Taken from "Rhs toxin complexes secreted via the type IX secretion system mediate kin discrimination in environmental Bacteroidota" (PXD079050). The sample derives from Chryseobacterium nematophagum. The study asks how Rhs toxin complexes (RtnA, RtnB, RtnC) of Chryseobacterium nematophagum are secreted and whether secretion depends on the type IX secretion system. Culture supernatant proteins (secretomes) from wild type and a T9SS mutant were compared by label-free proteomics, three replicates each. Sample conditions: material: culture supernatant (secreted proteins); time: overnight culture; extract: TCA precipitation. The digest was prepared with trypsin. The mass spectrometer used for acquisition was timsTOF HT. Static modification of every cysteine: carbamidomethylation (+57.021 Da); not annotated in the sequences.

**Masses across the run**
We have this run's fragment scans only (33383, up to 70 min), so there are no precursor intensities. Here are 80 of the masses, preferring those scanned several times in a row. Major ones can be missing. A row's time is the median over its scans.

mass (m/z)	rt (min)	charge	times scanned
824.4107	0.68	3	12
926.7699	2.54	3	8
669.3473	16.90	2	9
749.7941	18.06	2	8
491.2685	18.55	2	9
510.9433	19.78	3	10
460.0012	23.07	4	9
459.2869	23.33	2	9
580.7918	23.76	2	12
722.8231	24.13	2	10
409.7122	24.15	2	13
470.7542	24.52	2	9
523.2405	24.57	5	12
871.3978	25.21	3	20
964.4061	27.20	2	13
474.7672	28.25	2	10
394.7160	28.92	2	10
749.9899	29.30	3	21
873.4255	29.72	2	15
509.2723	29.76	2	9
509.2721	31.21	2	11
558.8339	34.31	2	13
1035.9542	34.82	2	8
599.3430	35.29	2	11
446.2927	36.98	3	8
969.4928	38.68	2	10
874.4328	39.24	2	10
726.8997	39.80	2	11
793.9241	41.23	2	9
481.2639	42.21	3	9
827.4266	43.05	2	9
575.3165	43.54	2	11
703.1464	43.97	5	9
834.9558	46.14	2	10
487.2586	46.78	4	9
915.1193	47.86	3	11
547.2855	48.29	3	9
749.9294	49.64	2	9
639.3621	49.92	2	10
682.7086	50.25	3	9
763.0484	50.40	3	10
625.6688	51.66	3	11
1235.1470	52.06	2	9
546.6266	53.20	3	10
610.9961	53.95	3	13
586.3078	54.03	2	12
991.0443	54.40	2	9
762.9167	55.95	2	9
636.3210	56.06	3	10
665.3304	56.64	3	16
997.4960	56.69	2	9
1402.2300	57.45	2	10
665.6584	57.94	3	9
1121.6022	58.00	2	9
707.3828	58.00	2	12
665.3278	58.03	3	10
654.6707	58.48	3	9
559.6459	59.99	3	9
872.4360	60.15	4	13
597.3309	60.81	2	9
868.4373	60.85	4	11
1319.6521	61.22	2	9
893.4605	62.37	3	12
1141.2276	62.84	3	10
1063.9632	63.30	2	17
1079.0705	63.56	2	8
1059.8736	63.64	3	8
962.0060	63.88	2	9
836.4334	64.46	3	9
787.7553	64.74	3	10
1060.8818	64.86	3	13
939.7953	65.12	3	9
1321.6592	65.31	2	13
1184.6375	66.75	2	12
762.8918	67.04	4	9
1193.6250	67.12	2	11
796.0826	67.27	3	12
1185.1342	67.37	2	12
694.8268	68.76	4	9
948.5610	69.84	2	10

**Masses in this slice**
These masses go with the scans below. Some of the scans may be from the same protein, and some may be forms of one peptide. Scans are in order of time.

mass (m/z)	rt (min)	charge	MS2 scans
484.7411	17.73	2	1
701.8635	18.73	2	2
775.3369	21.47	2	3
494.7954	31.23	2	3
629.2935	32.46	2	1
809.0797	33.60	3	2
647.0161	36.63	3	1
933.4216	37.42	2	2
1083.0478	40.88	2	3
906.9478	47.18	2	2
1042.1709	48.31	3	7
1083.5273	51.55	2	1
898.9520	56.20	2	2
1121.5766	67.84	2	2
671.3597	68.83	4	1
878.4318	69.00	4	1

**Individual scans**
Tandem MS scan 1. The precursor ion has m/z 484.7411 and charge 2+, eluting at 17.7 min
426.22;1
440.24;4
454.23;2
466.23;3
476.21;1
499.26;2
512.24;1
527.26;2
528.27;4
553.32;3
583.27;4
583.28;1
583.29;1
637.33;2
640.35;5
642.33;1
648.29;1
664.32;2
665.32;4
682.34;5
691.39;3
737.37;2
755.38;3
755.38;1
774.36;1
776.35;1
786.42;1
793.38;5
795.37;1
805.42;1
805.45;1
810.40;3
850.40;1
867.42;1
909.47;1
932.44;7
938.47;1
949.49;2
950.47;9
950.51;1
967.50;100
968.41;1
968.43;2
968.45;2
Fragment assignments: 682.34 is y6; 793.38 is y7-NH3; 665.32 is y6-NH3; 583.27 is y5; 810.40 is y7; 664.32 is y6-H2O; 527.26 is b6-NH3; 867.42 is y8; 512.24 is y4; 850.40 is y8-NH3
Candidate: TGQVASYDK
Match probability: 0.90
From: Uncharacterized protein (D1632_11715, A0A3M7L8K2)

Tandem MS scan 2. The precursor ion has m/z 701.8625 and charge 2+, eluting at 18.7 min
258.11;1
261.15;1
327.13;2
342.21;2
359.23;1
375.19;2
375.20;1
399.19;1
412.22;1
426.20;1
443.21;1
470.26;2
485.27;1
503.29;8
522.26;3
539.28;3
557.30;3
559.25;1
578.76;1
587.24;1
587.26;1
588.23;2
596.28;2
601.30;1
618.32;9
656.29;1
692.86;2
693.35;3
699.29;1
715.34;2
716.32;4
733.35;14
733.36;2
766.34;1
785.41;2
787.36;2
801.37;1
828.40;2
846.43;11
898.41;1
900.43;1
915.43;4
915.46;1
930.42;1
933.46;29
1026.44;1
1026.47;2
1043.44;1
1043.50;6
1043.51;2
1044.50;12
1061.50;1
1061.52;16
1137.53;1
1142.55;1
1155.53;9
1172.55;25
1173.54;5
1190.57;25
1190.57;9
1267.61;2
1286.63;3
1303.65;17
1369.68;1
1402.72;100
Fragment assignments: 1402.72 is parent; 933.46 is y8; 1172.55 is y10-H2O; 1190.57 is y10; 1303.65 is y11; 1061.52 is y9; 733.35 is y6; 1044.50 is y9-NH3; 846.43 is y7; 618.32 is y5; 503.29 is y4; 1173.54 is y10-NH3; 716.32 is y6-NH3; 522.26 is y9-H2O 2+; 693.35 is parent-NH3 2+; 539.28 is b5-H2O; 557.30 is b5; 1286.63 is y11-NH3; 785.41 is b7; 1043.51 is y9-H2O; 342.21 is b3; 470.26 is b4; 692.86 is parent-H2O 2+; 715.34 is y6-H2O; 258.11 is int(EQ); 900.43 is b8; 261.15 is y2; 1142.55 is b10; 375.20 is y3; 601.30 is y5-NH3; 915.46 is y8-H2O
Candidate: VIEQSIDDKNNK
Match probability: 0.99
From: DUF255 domain-containing protein (D1632_07470, A0A3M7L9K7)

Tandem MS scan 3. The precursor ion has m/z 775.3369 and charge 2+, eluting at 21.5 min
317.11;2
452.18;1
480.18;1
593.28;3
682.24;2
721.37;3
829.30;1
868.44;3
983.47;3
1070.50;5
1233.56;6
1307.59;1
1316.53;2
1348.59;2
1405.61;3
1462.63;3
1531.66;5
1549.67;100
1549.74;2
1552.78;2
Fragment assignments: 1549.67 is parent; 1233.56 is y10; 1070.50 is y9; 1405.61 is y12; 868.44 is y7; 593.28 is y5; 1462.63 is y13; 721.37 is y6; 983.47 is y8; 1348.59 is y11; 317.11 is b4; 1316.53 is b12; 682.24 is b7; 452.18 is a5; 829.30 is b8; 480.18 is b5
Candidate: SGGDYSDFKTEESK
Match probability: 0.99
From: Uncharacterized protein (D1632_11715, A0A3M7L8K2)

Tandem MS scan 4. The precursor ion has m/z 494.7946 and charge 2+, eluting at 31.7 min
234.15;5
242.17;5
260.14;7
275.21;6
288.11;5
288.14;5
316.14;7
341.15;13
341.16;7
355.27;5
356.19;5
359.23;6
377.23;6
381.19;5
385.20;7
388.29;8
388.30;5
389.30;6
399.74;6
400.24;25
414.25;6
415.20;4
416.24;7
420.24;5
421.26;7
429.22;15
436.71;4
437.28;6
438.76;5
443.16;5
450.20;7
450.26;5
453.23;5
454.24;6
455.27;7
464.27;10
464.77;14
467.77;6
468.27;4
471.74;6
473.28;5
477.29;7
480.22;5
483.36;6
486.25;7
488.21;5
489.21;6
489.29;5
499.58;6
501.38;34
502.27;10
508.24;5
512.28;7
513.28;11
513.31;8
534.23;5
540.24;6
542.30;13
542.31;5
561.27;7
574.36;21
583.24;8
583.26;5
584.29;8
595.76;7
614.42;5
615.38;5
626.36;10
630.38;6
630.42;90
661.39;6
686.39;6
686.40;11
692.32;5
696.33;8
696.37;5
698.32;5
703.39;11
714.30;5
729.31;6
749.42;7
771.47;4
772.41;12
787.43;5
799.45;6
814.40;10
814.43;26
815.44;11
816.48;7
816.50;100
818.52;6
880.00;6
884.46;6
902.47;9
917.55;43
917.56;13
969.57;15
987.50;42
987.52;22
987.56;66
Fragment assignments: 816.50 is y6; 630.42 is y5; 917.55 is y7; 501.38 is y4; 400.24 is y6-NH3 2+; 542.30 is int(WELL); 341.16 is b3-H2O; 275.21 is y2; 483.36 is y4-H2O; 399.74 is y6-H2O 2+; 388.30 is y3; 696.37 is b6-H2O; 355.27 is int(LLK); 488.21 is b4
Candidate: ATWELLKK
Match probability: 0.99
From: Uncharacterized protein (D1632_11715, A0A3M7L8K2)

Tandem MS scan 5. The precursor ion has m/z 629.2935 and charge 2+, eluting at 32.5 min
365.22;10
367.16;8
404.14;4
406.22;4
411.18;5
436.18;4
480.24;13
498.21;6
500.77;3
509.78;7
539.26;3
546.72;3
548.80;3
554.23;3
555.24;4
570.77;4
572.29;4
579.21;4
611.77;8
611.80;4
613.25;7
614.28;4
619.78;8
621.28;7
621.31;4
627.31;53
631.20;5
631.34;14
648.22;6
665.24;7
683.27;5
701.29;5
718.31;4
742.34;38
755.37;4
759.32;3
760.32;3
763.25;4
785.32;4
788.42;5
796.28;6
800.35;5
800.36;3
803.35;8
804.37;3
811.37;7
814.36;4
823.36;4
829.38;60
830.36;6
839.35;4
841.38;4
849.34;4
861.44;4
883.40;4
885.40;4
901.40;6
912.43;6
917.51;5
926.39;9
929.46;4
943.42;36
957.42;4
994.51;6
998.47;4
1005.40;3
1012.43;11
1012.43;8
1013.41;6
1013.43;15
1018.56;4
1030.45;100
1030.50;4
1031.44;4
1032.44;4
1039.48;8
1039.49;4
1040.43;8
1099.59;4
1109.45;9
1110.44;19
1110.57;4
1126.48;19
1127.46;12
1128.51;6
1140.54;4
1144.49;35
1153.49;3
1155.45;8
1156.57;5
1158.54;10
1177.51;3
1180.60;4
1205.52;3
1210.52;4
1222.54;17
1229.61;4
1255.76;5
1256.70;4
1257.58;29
Fragment assignments: 1030.45 is y9; 829.38 is y7; 627.31 is y5; 742.34 is y6; 943.42 is y8; 1144.49 is y10; 1126.48 is y10-H2O; 1013.43 is y9-NH3; 480.24 is y4; 1127.46 is y10-NH3; 365.22 is y3; 926.39 is y8-NH3; 1040.43 is b9; 1012.43 is y9-H2O; 811.37 is y7-H2O; 404.14 is int(SNSD); 760.32 is b7-H2O
Candidate: LNSNSDFDFAK
Match probability: 0.99
From: DUF255 domain-containing protein (D1632_07470, A0A3M7L9K7)

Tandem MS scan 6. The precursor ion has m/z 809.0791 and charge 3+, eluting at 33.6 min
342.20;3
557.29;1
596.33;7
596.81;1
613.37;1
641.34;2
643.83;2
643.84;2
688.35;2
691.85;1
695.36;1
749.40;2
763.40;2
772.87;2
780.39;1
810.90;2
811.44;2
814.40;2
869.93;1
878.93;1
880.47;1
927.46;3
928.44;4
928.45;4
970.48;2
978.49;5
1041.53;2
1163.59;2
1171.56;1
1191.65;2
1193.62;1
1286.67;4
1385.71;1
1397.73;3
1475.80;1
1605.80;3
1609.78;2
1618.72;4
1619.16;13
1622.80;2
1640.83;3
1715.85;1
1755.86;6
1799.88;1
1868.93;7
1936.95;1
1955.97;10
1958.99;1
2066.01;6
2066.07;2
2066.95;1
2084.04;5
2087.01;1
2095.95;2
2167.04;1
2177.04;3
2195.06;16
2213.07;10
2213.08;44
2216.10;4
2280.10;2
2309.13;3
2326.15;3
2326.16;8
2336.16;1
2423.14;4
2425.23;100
Compared with scan 2, this peptide measures about 1022.51 Da heavier. The peaks in common include that scan's b3 and b5. Shifted by that mass: that scan's y3 to 1397.73 (y11 here), y5 to 1640.83 (y13 here), y6 to 1755.86 (y14 here), y7 to 1868.93 (y15 here), y8 to 1955.97 (y16 here).
Fragment assignments: 2425.23 is parent; 2195.06 is y18-H2O; 2213.07 is y18; 1955.97 is y16; 1868.93 is y15; 2066.01 is y17-H2O; 1755.86 is y14; 2084.04 is y17; 978.49 is y16 2+; 928.44 is y7; 928.45 is b16 2+; 2326.15 is y19; 1640.83 is y13; 1397.73 is y11; 342.20 is b3; 2309.13 is y19-NH3; 1622.80 is y13-H2O; 1041.53 is y8; 763.40 is y12 2+; 814.40 is y6; 749.40 is b13 2+; 1163.59 is y19 2+; 557.29 is b5
Candidate: VIEQSIDDKNNKINDEYFIK
Match probability: 0.99
From: DUF255 domain-containing protein (D1632_07470, A0A3M7L9K7)

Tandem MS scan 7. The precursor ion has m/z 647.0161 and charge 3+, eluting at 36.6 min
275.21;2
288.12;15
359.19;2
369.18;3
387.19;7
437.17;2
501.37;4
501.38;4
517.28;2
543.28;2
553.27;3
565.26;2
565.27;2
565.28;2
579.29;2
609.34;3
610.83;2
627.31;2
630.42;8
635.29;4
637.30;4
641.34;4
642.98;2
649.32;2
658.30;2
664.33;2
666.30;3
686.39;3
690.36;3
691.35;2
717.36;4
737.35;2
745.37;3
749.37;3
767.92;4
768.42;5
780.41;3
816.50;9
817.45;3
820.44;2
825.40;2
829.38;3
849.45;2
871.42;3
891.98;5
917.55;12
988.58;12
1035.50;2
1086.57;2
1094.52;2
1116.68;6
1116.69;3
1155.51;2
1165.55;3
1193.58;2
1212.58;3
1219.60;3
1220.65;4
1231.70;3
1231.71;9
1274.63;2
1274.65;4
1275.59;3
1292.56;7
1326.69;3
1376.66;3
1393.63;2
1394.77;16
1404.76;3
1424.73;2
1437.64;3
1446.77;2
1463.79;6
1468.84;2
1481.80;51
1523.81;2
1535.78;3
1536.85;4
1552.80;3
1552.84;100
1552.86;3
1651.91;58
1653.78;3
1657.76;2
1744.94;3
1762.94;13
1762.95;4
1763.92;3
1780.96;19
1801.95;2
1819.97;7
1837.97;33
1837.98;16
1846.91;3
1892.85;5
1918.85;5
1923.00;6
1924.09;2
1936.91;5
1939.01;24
Compared with scan 4, the neutral mass is about 950.45 Da heavier. Shared peaks include scan 4's y2, y4, y5, y6 and y7.
Fragment assignments: 1552.84 is y13; 1651.91 is y14; 1481.80 is y12; 1837.97 is y16; 1939.01 is parent; 1780.96 is y15; 1394.77 is y11; 288.12 is b3; 1762.94 is y15-H2O; 988.58 is y8; 917.55 is y7; 816.50 is y6; 630.42 is y5; 387.19 is b4; 1819.97 is y16-H2O; 1463.79 is y12-H2O; 1116.68 is y9; 768.42 is y13-H2O 2+ M+1; 767.92 is y13-H2O 2+; 501.38 is y4; 369.18 is b4-H2O; 1763.92 is y15-NH3; 817.45 is y14-H2O 2+; 1231.70 is y10; 275.21 is y2; 437.17 is int(ASYD); 359.19 is a4
Candidate: TGQ(deam)VASYDKATWELLKK
Match probability: 0.95
From: Uncharacterized protein (D1632_11715, A0A3M7L8K2)

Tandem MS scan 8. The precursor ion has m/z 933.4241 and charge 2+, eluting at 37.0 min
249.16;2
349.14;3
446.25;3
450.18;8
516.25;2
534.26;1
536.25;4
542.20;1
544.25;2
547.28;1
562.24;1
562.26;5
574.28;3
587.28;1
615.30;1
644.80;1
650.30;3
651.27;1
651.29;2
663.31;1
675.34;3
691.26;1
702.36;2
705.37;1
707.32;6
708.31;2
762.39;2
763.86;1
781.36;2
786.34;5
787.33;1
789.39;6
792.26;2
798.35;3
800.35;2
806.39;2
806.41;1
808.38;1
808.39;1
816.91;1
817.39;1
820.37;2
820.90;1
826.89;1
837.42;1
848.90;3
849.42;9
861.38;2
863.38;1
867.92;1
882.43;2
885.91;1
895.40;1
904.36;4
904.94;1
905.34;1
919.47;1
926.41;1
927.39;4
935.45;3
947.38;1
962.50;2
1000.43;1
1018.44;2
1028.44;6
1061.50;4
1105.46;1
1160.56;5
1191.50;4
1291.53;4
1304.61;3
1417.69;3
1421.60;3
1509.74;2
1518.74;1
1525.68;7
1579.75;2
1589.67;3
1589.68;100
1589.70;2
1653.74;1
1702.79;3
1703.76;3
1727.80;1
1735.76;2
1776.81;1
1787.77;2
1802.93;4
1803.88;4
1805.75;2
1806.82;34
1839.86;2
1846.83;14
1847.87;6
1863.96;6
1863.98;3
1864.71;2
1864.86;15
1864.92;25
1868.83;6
Fragment assignments: 1589.68 is y13; 1525.68 is y13-CH4SO; 1028.44 is y8; 786.34 is y13-H2O 2+; 1191.50 is y9; 536.25 is y4; 927.39 is y7; 1421.60 is y11; 574.28 is b5; 798.35 is y6; 675.34 is b6; 249.16 is a2; 587.28 is y5-CH4SO; 651.27 is y5
Candidate: YLPAETYTEFDNQM(ox)K
Match probability: 0.99
From: DUF255 domain-containing protein (D1632_07470, A0A3M7L9K7)

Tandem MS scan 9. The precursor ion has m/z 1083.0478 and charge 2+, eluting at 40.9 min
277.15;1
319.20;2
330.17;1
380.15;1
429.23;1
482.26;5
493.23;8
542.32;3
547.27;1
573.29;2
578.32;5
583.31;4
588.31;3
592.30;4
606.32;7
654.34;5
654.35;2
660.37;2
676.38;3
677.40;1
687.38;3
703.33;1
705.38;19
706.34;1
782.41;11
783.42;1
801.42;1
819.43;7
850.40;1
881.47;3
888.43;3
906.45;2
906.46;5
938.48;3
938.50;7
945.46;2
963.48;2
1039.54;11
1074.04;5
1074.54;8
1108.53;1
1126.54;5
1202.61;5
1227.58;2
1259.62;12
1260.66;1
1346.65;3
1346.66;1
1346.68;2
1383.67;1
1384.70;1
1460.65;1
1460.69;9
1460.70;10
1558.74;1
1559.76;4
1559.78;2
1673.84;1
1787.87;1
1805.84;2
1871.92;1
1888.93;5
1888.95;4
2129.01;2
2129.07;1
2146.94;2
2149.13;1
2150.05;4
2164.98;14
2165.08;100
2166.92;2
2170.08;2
Fragment assignments: 2165.08 is parent; 705.38 is b6; 1259.62 is y12; 782.41 is y7; 1039.54 is y10; 1460.70 is y14; 1074.54 is parent-NH3 2+; 493.23 is b4; 938.50 is y9; 606.32 is b5; 819.43 is b7; 578.32 is a5; 1202.61 is y11; 906.46 is b8; 1888.93 is y18; 482.26 is y4; 654.34 is y6; 1126.54 is b10; 1074.04 is parent-H2O 2+; 1559.76 is y15; 583.31 is y5; 888.43 is b8-H2O; 881.47 is y8; 588.31 is b5-H2O; 687.38 is b6-H2O; 963.48 is b9; 319.20 is y3; 1227.58 is b11; 945.46 is b9-H2O; 1346.66 is y13; 380.15 is int(YTD); 1787.87 is y17; 330.17 is int(TDL); 429.23 is int(TDLV); 1383.67 is b13; 1871.92 is y18-NH3; 801.42 is b7-H2O; 277.15 is b2; 1108.53 is b10-H2O
Candidate: IYTDLVNSGYTGVQATYTAK
Match probability: 0.99
From: Uncharacterized protein (D1632_11715, A0A3M7L8K2)

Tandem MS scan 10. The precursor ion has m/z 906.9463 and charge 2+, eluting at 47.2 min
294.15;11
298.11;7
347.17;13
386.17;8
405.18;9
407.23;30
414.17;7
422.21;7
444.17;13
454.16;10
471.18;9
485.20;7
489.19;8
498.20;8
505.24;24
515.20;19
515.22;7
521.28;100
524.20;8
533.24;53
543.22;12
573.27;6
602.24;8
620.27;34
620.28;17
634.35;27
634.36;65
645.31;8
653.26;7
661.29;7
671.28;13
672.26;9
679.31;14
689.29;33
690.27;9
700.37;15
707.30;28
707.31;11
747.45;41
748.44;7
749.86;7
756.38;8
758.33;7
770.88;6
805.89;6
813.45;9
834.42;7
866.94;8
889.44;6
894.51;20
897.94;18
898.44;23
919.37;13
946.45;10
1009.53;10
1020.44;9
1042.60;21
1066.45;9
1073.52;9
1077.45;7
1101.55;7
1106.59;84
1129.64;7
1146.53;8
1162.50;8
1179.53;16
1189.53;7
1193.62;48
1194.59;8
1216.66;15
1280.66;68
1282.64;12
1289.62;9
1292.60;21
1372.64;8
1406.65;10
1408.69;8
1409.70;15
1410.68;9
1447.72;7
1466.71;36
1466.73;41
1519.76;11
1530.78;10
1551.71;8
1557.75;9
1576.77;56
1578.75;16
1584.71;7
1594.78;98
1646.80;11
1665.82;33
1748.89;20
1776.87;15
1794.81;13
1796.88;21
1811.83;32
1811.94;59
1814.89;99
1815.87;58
Fragment assignments: 521.28 is y4; 1594.78 is y14; 1106.59 is y9; 1280.66 is y11; 634.36 is y5; 1576.77 is y14-H2O; 533.24 is b5; 1193.62 is y10; 747.45 is y6; 1466.71 is y13; 620.27 is b6; 1665.82 is y15; 689.29 is b7-H2O; 407.23 is y3; 707.30 is b7; 505.24 is a5; 898.44 is parent-NH3 2+; 1042.60 is y9-CH4SO; 1292.60 is b12; 894.51 is y7; 897.94 is parent-H2O 2+; 1179.53 is b11; 1216.66 is y11-CH4SO; 1409.70 is y12; 700.37 is int(PDFLIN); 679.31 is a7; 347.17 is b3; 919.37 is b9; 294.15 is y2; 1519.76 is b14; 1530.78 is y14-CH4SO; 1009.53 is y8; 1406.65 is b13; 1066.45 is b10; 690.27 is b7-NH3; 1162.50 is b11-NH3; 386.17 is int(AQGE); 515.22 is b5-H2O
Candidate: FAQGESSPDFLINIM(ox)K
Match probability: 0.99
From: DUF255 domain-containing protein (D1632_07470, A0A3M7L9K7)

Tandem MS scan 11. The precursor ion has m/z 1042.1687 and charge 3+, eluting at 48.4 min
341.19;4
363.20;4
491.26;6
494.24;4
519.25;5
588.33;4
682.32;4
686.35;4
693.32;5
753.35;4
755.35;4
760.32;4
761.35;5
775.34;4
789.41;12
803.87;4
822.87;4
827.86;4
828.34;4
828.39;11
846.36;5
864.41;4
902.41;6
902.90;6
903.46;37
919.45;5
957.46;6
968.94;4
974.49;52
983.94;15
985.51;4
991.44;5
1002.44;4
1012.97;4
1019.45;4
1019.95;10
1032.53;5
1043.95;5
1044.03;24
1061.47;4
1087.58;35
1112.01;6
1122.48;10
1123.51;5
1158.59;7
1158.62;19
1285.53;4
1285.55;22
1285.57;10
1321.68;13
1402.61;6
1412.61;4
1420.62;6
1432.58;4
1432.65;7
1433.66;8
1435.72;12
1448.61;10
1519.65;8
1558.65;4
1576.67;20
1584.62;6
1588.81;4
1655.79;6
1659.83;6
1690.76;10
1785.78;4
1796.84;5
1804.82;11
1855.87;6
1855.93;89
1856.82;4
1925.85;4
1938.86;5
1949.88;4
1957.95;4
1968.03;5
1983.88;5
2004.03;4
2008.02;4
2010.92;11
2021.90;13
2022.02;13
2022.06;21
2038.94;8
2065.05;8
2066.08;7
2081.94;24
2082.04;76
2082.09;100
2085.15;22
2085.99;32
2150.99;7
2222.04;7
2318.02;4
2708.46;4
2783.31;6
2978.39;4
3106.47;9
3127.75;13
Fragment assignments: 974.49 is y9; 903.46 is y8; 1087.58 is y10; 1285.55 is b11; 1576.67 is b14; 1158.62 is y11; 983.94 is b17 2+; 1321.68 is y12; 1435.72 is y13; 789.41 is y7; 828.39 is b8; 1122.48 is b10; 1448.61 is b12; 1519.65 is b13; 2150.99 is b19; 2222.04 is b20; 902.41 is b16 2+; 957.46 is y9-NH3; 1420.62 is a12; 1659.83 is y16-NH3; 991.44 is b9; 588.33 is y5; 1588.81 is y15-NH3; 1785.78 is b16-H2O; 1019.45 is b18 2+; 1558.65 is b14-H2O; 2978.39 is b27; 760.32 is b13 2+; 2318.02 is b21-H2O
Candidate: GNGQEDKVYMYYAGLNYALANNSEQAIK
Match probability: 0.99
From: Uncharacterized protein (D1632_11715, A0A3M7L8K2)

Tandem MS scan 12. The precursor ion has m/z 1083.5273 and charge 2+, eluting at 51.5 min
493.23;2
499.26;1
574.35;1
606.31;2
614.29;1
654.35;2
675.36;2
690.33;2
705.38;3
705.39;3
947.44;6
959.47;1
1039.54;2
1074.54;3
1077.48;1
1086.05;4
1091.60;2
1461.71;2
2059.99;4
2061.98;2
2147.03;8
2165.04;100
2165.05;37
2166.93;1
Relative to scan 9, this peptide measures about 0.96 Da heavier. Shared peaks include scan 9's b4, b5, b6, y6 and y10.
Fragment assignments: 947.44 is b9-NH3; 1074.54 is parent-H2O 2+; 705.38 is b6; 606.31 is b5; 493.23 is b4; 1039.54 is y10; 1461.71 is y14; 654.35 is y6
Candidate: IYTDLVN(deam)SGYTGVQATYTAK
Match probability: 0.75
Alternatives: something unlisted (0.25)
From: Uncharacterized protein (D1632_11715, A0A3M7L8K2), if the peptide is right

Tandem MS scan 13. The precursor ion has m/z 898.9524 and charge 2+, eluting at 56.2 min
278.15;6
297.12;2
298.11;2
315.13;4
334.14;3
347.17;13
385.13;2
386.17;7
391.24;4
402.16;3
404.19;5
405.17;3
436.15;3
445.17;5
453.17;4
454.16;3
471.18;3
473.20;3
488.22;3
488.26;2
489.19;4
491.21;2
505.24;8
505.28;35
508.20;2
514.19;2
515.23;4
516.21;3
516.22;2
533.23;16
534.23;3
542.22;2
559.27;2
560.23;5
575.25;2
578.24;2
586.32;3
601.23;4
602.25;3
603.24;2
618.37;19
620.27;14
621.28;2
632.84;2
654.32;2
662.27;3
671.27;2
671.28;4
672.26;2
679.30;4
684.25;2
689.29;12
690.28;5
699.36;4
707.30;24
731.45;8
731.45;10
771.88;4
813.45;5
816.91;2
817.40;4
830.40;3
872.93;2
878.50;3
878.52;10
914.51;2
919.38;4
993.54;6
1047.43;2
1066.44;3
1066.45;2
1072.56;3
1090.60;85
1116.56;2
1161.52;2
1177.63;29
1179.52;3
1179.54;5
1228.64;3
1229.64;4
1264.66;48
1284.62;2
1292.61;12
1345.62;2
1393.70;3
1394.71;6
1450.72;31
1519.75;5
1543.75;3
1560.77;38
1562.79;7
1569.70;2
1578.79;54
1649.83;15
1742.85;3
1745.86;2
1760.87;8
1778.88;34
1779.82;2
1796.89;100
Against scan 10, the neutral mass is about 15.99 Da lighter. The peaks in common include scan 10's b5, b6, b7, b9, b10, b11, b12 and b14. Moved by the same mass: that scan's y2 to 278.15, y3 to 391.24, y4 to 505.28, y5 to 618.37, y6 to 731.45.
Fragment assignments: 1796.89 is parent; 1090.60 is y9; 1578.79 is y14; 1264.66 is y11; 1560.77 is y14-H2O; 505.28 is y4; 1450.72 is y13; 1177.63 is y10; 707.30 is b7; 618.37 is y5; 533.23 is b5; 1649.83 is y15; 620.27 is b6; 347.17 is b3; 689.29 is b7-H2O; 1292.61 is b12; 878.52 is y7; 731.45 is y6; 505.24 is a5; 386.17 is int(AQGE); 278.15 is y2; 993.54 is y8; 404.19 is b4; 1519.75 is b14; 690.28 is b7-NH3; 679.30 is a7; 315.13 is int(QGE); 515.23 is b5-H2O; 919.38 is b9; 391.24 is y3; 602.25 is b6-H2O; 1393.70 is y12; 1179.52 is b11; 586.32 is int(PDFLI); 516.21 is b5-NH3; 1066.45 is b10; 1161.52 is b11-H2O; 603.24 is b6-NH3; 297.12 is int(QGE-H2O); 488.26 is y4-NH3
Candidate: FAQGESSPDFLINIMK
Match probability: 0.99
From: DUF255 domain-containing protein (D1632_07470, A0A3M7L9K7)

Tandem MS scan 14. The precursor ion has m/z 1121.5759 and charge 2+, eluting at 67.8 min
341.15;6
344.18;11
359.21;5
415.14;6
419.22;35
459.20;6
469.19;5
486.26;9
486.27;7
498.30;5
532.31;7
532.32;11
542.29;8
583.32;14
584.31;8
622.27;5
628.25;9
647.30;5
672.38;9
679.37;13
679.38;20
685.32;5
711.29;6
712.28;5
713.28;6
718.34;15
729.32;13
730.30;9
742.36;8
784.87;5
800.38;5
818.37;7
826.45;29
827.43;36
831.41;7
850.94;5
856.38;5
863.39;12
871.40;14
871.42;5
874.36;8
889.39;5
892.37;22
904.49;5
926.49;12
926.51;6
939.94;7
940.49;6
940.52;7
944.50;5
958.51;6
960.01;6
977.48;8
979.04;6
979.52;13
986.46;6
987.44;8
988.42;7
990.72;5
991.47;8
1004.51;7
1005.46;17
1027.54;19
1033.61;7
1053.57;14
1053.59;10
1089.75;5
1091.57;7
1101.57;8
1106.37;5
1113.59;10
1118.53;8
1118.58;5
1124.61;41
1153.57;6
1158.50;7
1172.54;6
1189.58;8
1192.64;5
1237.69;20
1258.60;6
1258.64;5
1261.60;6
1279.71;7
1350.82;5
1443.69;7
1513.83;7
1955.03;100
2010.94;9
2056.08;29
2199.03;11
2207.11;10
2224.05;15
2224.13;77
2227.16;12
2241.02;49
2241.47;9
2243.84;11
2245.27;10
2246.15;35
Fragment assignments: 1955.03 is y17; 1124.61 is y10; 419.22 is y4; 2056.08 is y18; 826.45 is y7; 892.37 is b8; 679.38 is y6; 1237.69 is y11; 1005.46 is b9; 718.34 is int(PENTYI); 1053.57 is y9; 729.32 is b7; 628.25 is b6; 1189.58 is b11; 1118.53 is b10; 987.44 is b9-H2O; 874.36 is b8-H2O; 532.31 is y5; 988.42 is b9-NH3; 1513.83 is y13; 1172.54 is b11-NH3; 711.29 is b7-H2O; 712.28 is b7-NH3
Candidate: GETPENTYILANLFFLTGNK
Match probability: 0.99
From: DUF255 domain-containing protein (D1632_07470, A0A3M7L9K7)

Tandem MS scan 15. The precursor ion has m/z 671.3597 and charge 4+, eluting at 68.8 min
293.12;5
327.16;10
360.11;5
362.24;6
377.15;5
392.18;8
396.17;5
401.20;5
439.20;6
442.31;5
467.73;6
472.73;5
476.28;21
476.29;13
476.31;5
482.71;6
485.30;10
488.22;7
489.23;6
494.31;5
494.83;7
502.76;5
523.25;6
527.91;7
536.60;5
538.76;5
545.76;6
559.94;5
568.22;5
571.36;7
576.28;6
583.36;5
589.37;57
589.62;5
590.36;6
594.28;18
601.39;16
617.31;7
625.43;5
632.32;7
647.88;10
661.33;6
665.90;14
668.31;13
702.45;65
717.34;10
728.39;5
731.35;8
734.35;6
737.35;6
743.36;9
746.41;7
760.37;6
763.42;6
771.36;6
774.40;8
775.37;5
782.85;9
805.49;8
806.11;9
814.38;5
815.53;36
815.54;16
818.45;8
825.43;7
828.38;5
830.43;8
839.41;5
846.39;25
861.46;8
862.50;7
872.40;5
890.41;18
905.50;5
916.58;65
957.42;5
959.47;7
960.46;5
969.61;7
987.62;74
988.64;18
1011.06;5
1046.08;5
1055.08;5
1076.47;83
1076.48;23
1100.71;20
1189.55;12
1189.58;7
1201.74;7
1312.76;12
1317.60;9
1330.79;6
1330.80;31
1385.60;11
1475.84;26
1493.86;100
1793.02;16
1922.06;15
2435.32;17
Fragment assignments: 1493.86 is y13; 1076.47 is b10; 987.62 is y9; 702.45 is y6; 916.58 is y8; 589.37 is y5; 1330.80 is y12; 1475.84 is y13-H2O; 476.28 is y4; 1100.71 is y10; 890.41 is b8; 2435.32 is y22-NH3; 601.39 is y11 2+; 1793.02 is y16; 815.54 is y7; 1922.06 is y17; 665.90 is y12 2+; 668.31 is b12-NH3 2+; 1312.76 is y12-H2O; 1189.55 is b11; 485.30 is y9-H2O 2+; 743.36 is b7-H2O; 782.85 is b14-H2O 2+; 392.18 is int(DLY); 969.61 is y9-H2O; 571.36 is y5-H2O; 1201.74 is y11; 362.24 is y3; 494.31 is y9 2+; 1011.06 is y18 2+; 839.41 is b15-H2O 2+; 1046.08 is y19-NH3 2+; 872.40 is b8-H2O
Candidate: TEESKSVEADLYETLATLLLNSKK
Match probability: 0.99
From: Uncharacterized protein (D1632_11715, A0A3M7L8K2)

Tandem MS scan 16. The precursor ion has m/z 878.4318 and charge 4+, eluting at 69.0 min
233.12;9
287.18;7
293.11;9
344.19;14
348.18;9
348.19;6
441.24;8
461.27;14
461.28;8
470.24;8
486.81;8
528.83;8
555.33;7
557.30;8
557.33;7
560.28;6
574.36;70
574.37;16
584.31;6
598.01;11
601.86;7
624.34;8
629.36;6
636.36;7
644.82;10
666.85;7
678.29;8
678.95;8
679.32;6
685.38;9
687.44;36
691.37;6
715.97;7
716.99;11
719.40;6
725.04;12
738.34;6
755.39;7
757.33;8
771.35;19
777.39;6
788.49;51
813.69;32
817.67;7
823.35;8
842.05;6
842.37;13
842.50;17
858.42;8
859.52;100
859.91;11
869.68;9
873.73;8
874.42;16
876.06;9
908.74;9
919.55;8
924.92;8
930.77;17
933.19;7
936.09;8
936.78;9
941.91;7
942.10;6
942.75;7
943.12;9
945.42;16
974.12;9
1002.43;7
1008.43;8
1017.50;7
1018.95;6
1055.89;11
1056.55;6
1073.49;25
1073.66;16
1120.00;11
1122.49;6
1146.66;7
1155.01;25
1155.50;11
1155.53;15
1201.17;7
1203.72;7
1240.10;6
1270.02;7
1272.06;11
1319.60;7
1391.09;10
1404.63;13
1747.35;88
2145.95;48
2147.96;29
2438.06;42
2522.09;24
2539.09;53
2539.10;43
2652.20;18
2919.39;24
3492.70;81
Fragment assignments: 859.52 is y8; 574.36 is y5; 788.49 is y7; 2145.95 is b20; 2539.10 is b23; 2438.06 is b22; 687.44 is y6; 1155.01 is b21 2+; 1073.49 is b20 2+; 2522.09 is b23-NH3; 2919.39 is b27-H2O; 2652.20 is b24; 842.50 is y8-NH3; 1073.66 is y10; 461.27 is y4; 344.19 is int(ETL); 348.18 is y3; 486.81 is y9 2+; 757.33 is b14-H2O 2+; 678.29 is b19 3+; 1008.43 is b19-NH3 2+; 1017.50 is b28 3+; 557.33 is y5-NH3; 601.86 is y11 2+; 942.10 is b26 3+
Candidate: SGGDYSDFKTEESKSVEADLYETLATLLLNSK
Match probability: 0.90
From: Uncharacterized protein (D1632_11715, A0A3M7L8K2)

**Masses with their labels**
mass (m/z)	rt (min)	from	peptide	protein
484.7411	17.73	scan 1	TGQVASYDK	Uncharacterized protein (A0A3M7L8K2)
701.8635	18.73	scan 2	VIEQSIDDKNNK	DUF255 domain-containing protein (A0A3M7L9K7)
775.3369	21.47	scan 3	SGGDYSDFKTEESK	Uncharacterized protein (A0A3M7L8K2)
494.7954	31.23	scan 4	ATWELLKK	Uncharacterized protein (A0A3M7L8K2)
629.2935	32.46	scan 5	LNSNSDFDFAK	DUF255 domain-containing protein (A0A3M7L9K7)
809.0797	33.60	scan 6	VIEQSIDDKNNKINDEYFIK	DUF255 domain-containing protein (A0A3M7L9K7)
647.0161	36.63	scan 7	TGQ(deam)VASYDKATWELLKK	Uncharacterized protein (A0A3M7L8K2)
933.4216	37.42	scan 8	YLPAETYTEFDNQM(ox)K	DUF255 domain-containing protein (A0A3M7L9K7)
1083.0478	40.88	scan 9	IYTDLVNSGYTGVQATYTAK	Uncharacterized protein (A0A3M7L8K2)
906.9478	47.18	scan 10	FAQGESSPDFLINIM(ox)K	DUF255 domain-containing protein (A0A3M7L9K7)
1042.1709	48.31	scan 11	GNGQEDKVYMYYAGLNYALANNSEQAIK	Uncharacterized protein (A0A3M7L8K2)
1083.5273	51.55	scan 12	IYTDLVN(deam)SGYTGVQATYTAK (uncertain)	Uncharacterized protein (A0A3M7L8K2), if the peptide is right
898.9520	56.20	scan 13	FAQGESSPDFLINIMK	DUF255 domain-containing protein (A0A3M7L9K7)
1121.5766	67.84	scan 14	GETPENTYILANLFFLTGNK	DUF255 domain-containing protein (A0A3M7L9K7)
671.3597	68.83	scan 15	TEESKSVEADLYETLATLLLNSKK	Uncharacterized protein (A0A3M7L8K2)
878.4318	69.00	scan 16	SGGDYSDFKTEESKSVEADLYETLATLLLNSK	Uncharacterized protein (A0A3M7L8K2)

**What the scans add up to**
- Scans 1, 3, 4, 7, 9, 11, 15 and 16: 8 peptides of Uncharacterized protein (D1632_11715, A0A3M7L8K2). These scans cover residues 59-106 and 110-159 of its 343 residues. Scan 12 may belong here too.
- Scans 2, 5, 6, 8, 10, 13 and 14: 6 peptides of DUF255 domain-containing protein (D1632_07470, A0A3M7L9K7). These scans cover residues 146-172, 221-235, 239-258 and 340-359 of its 391 residues.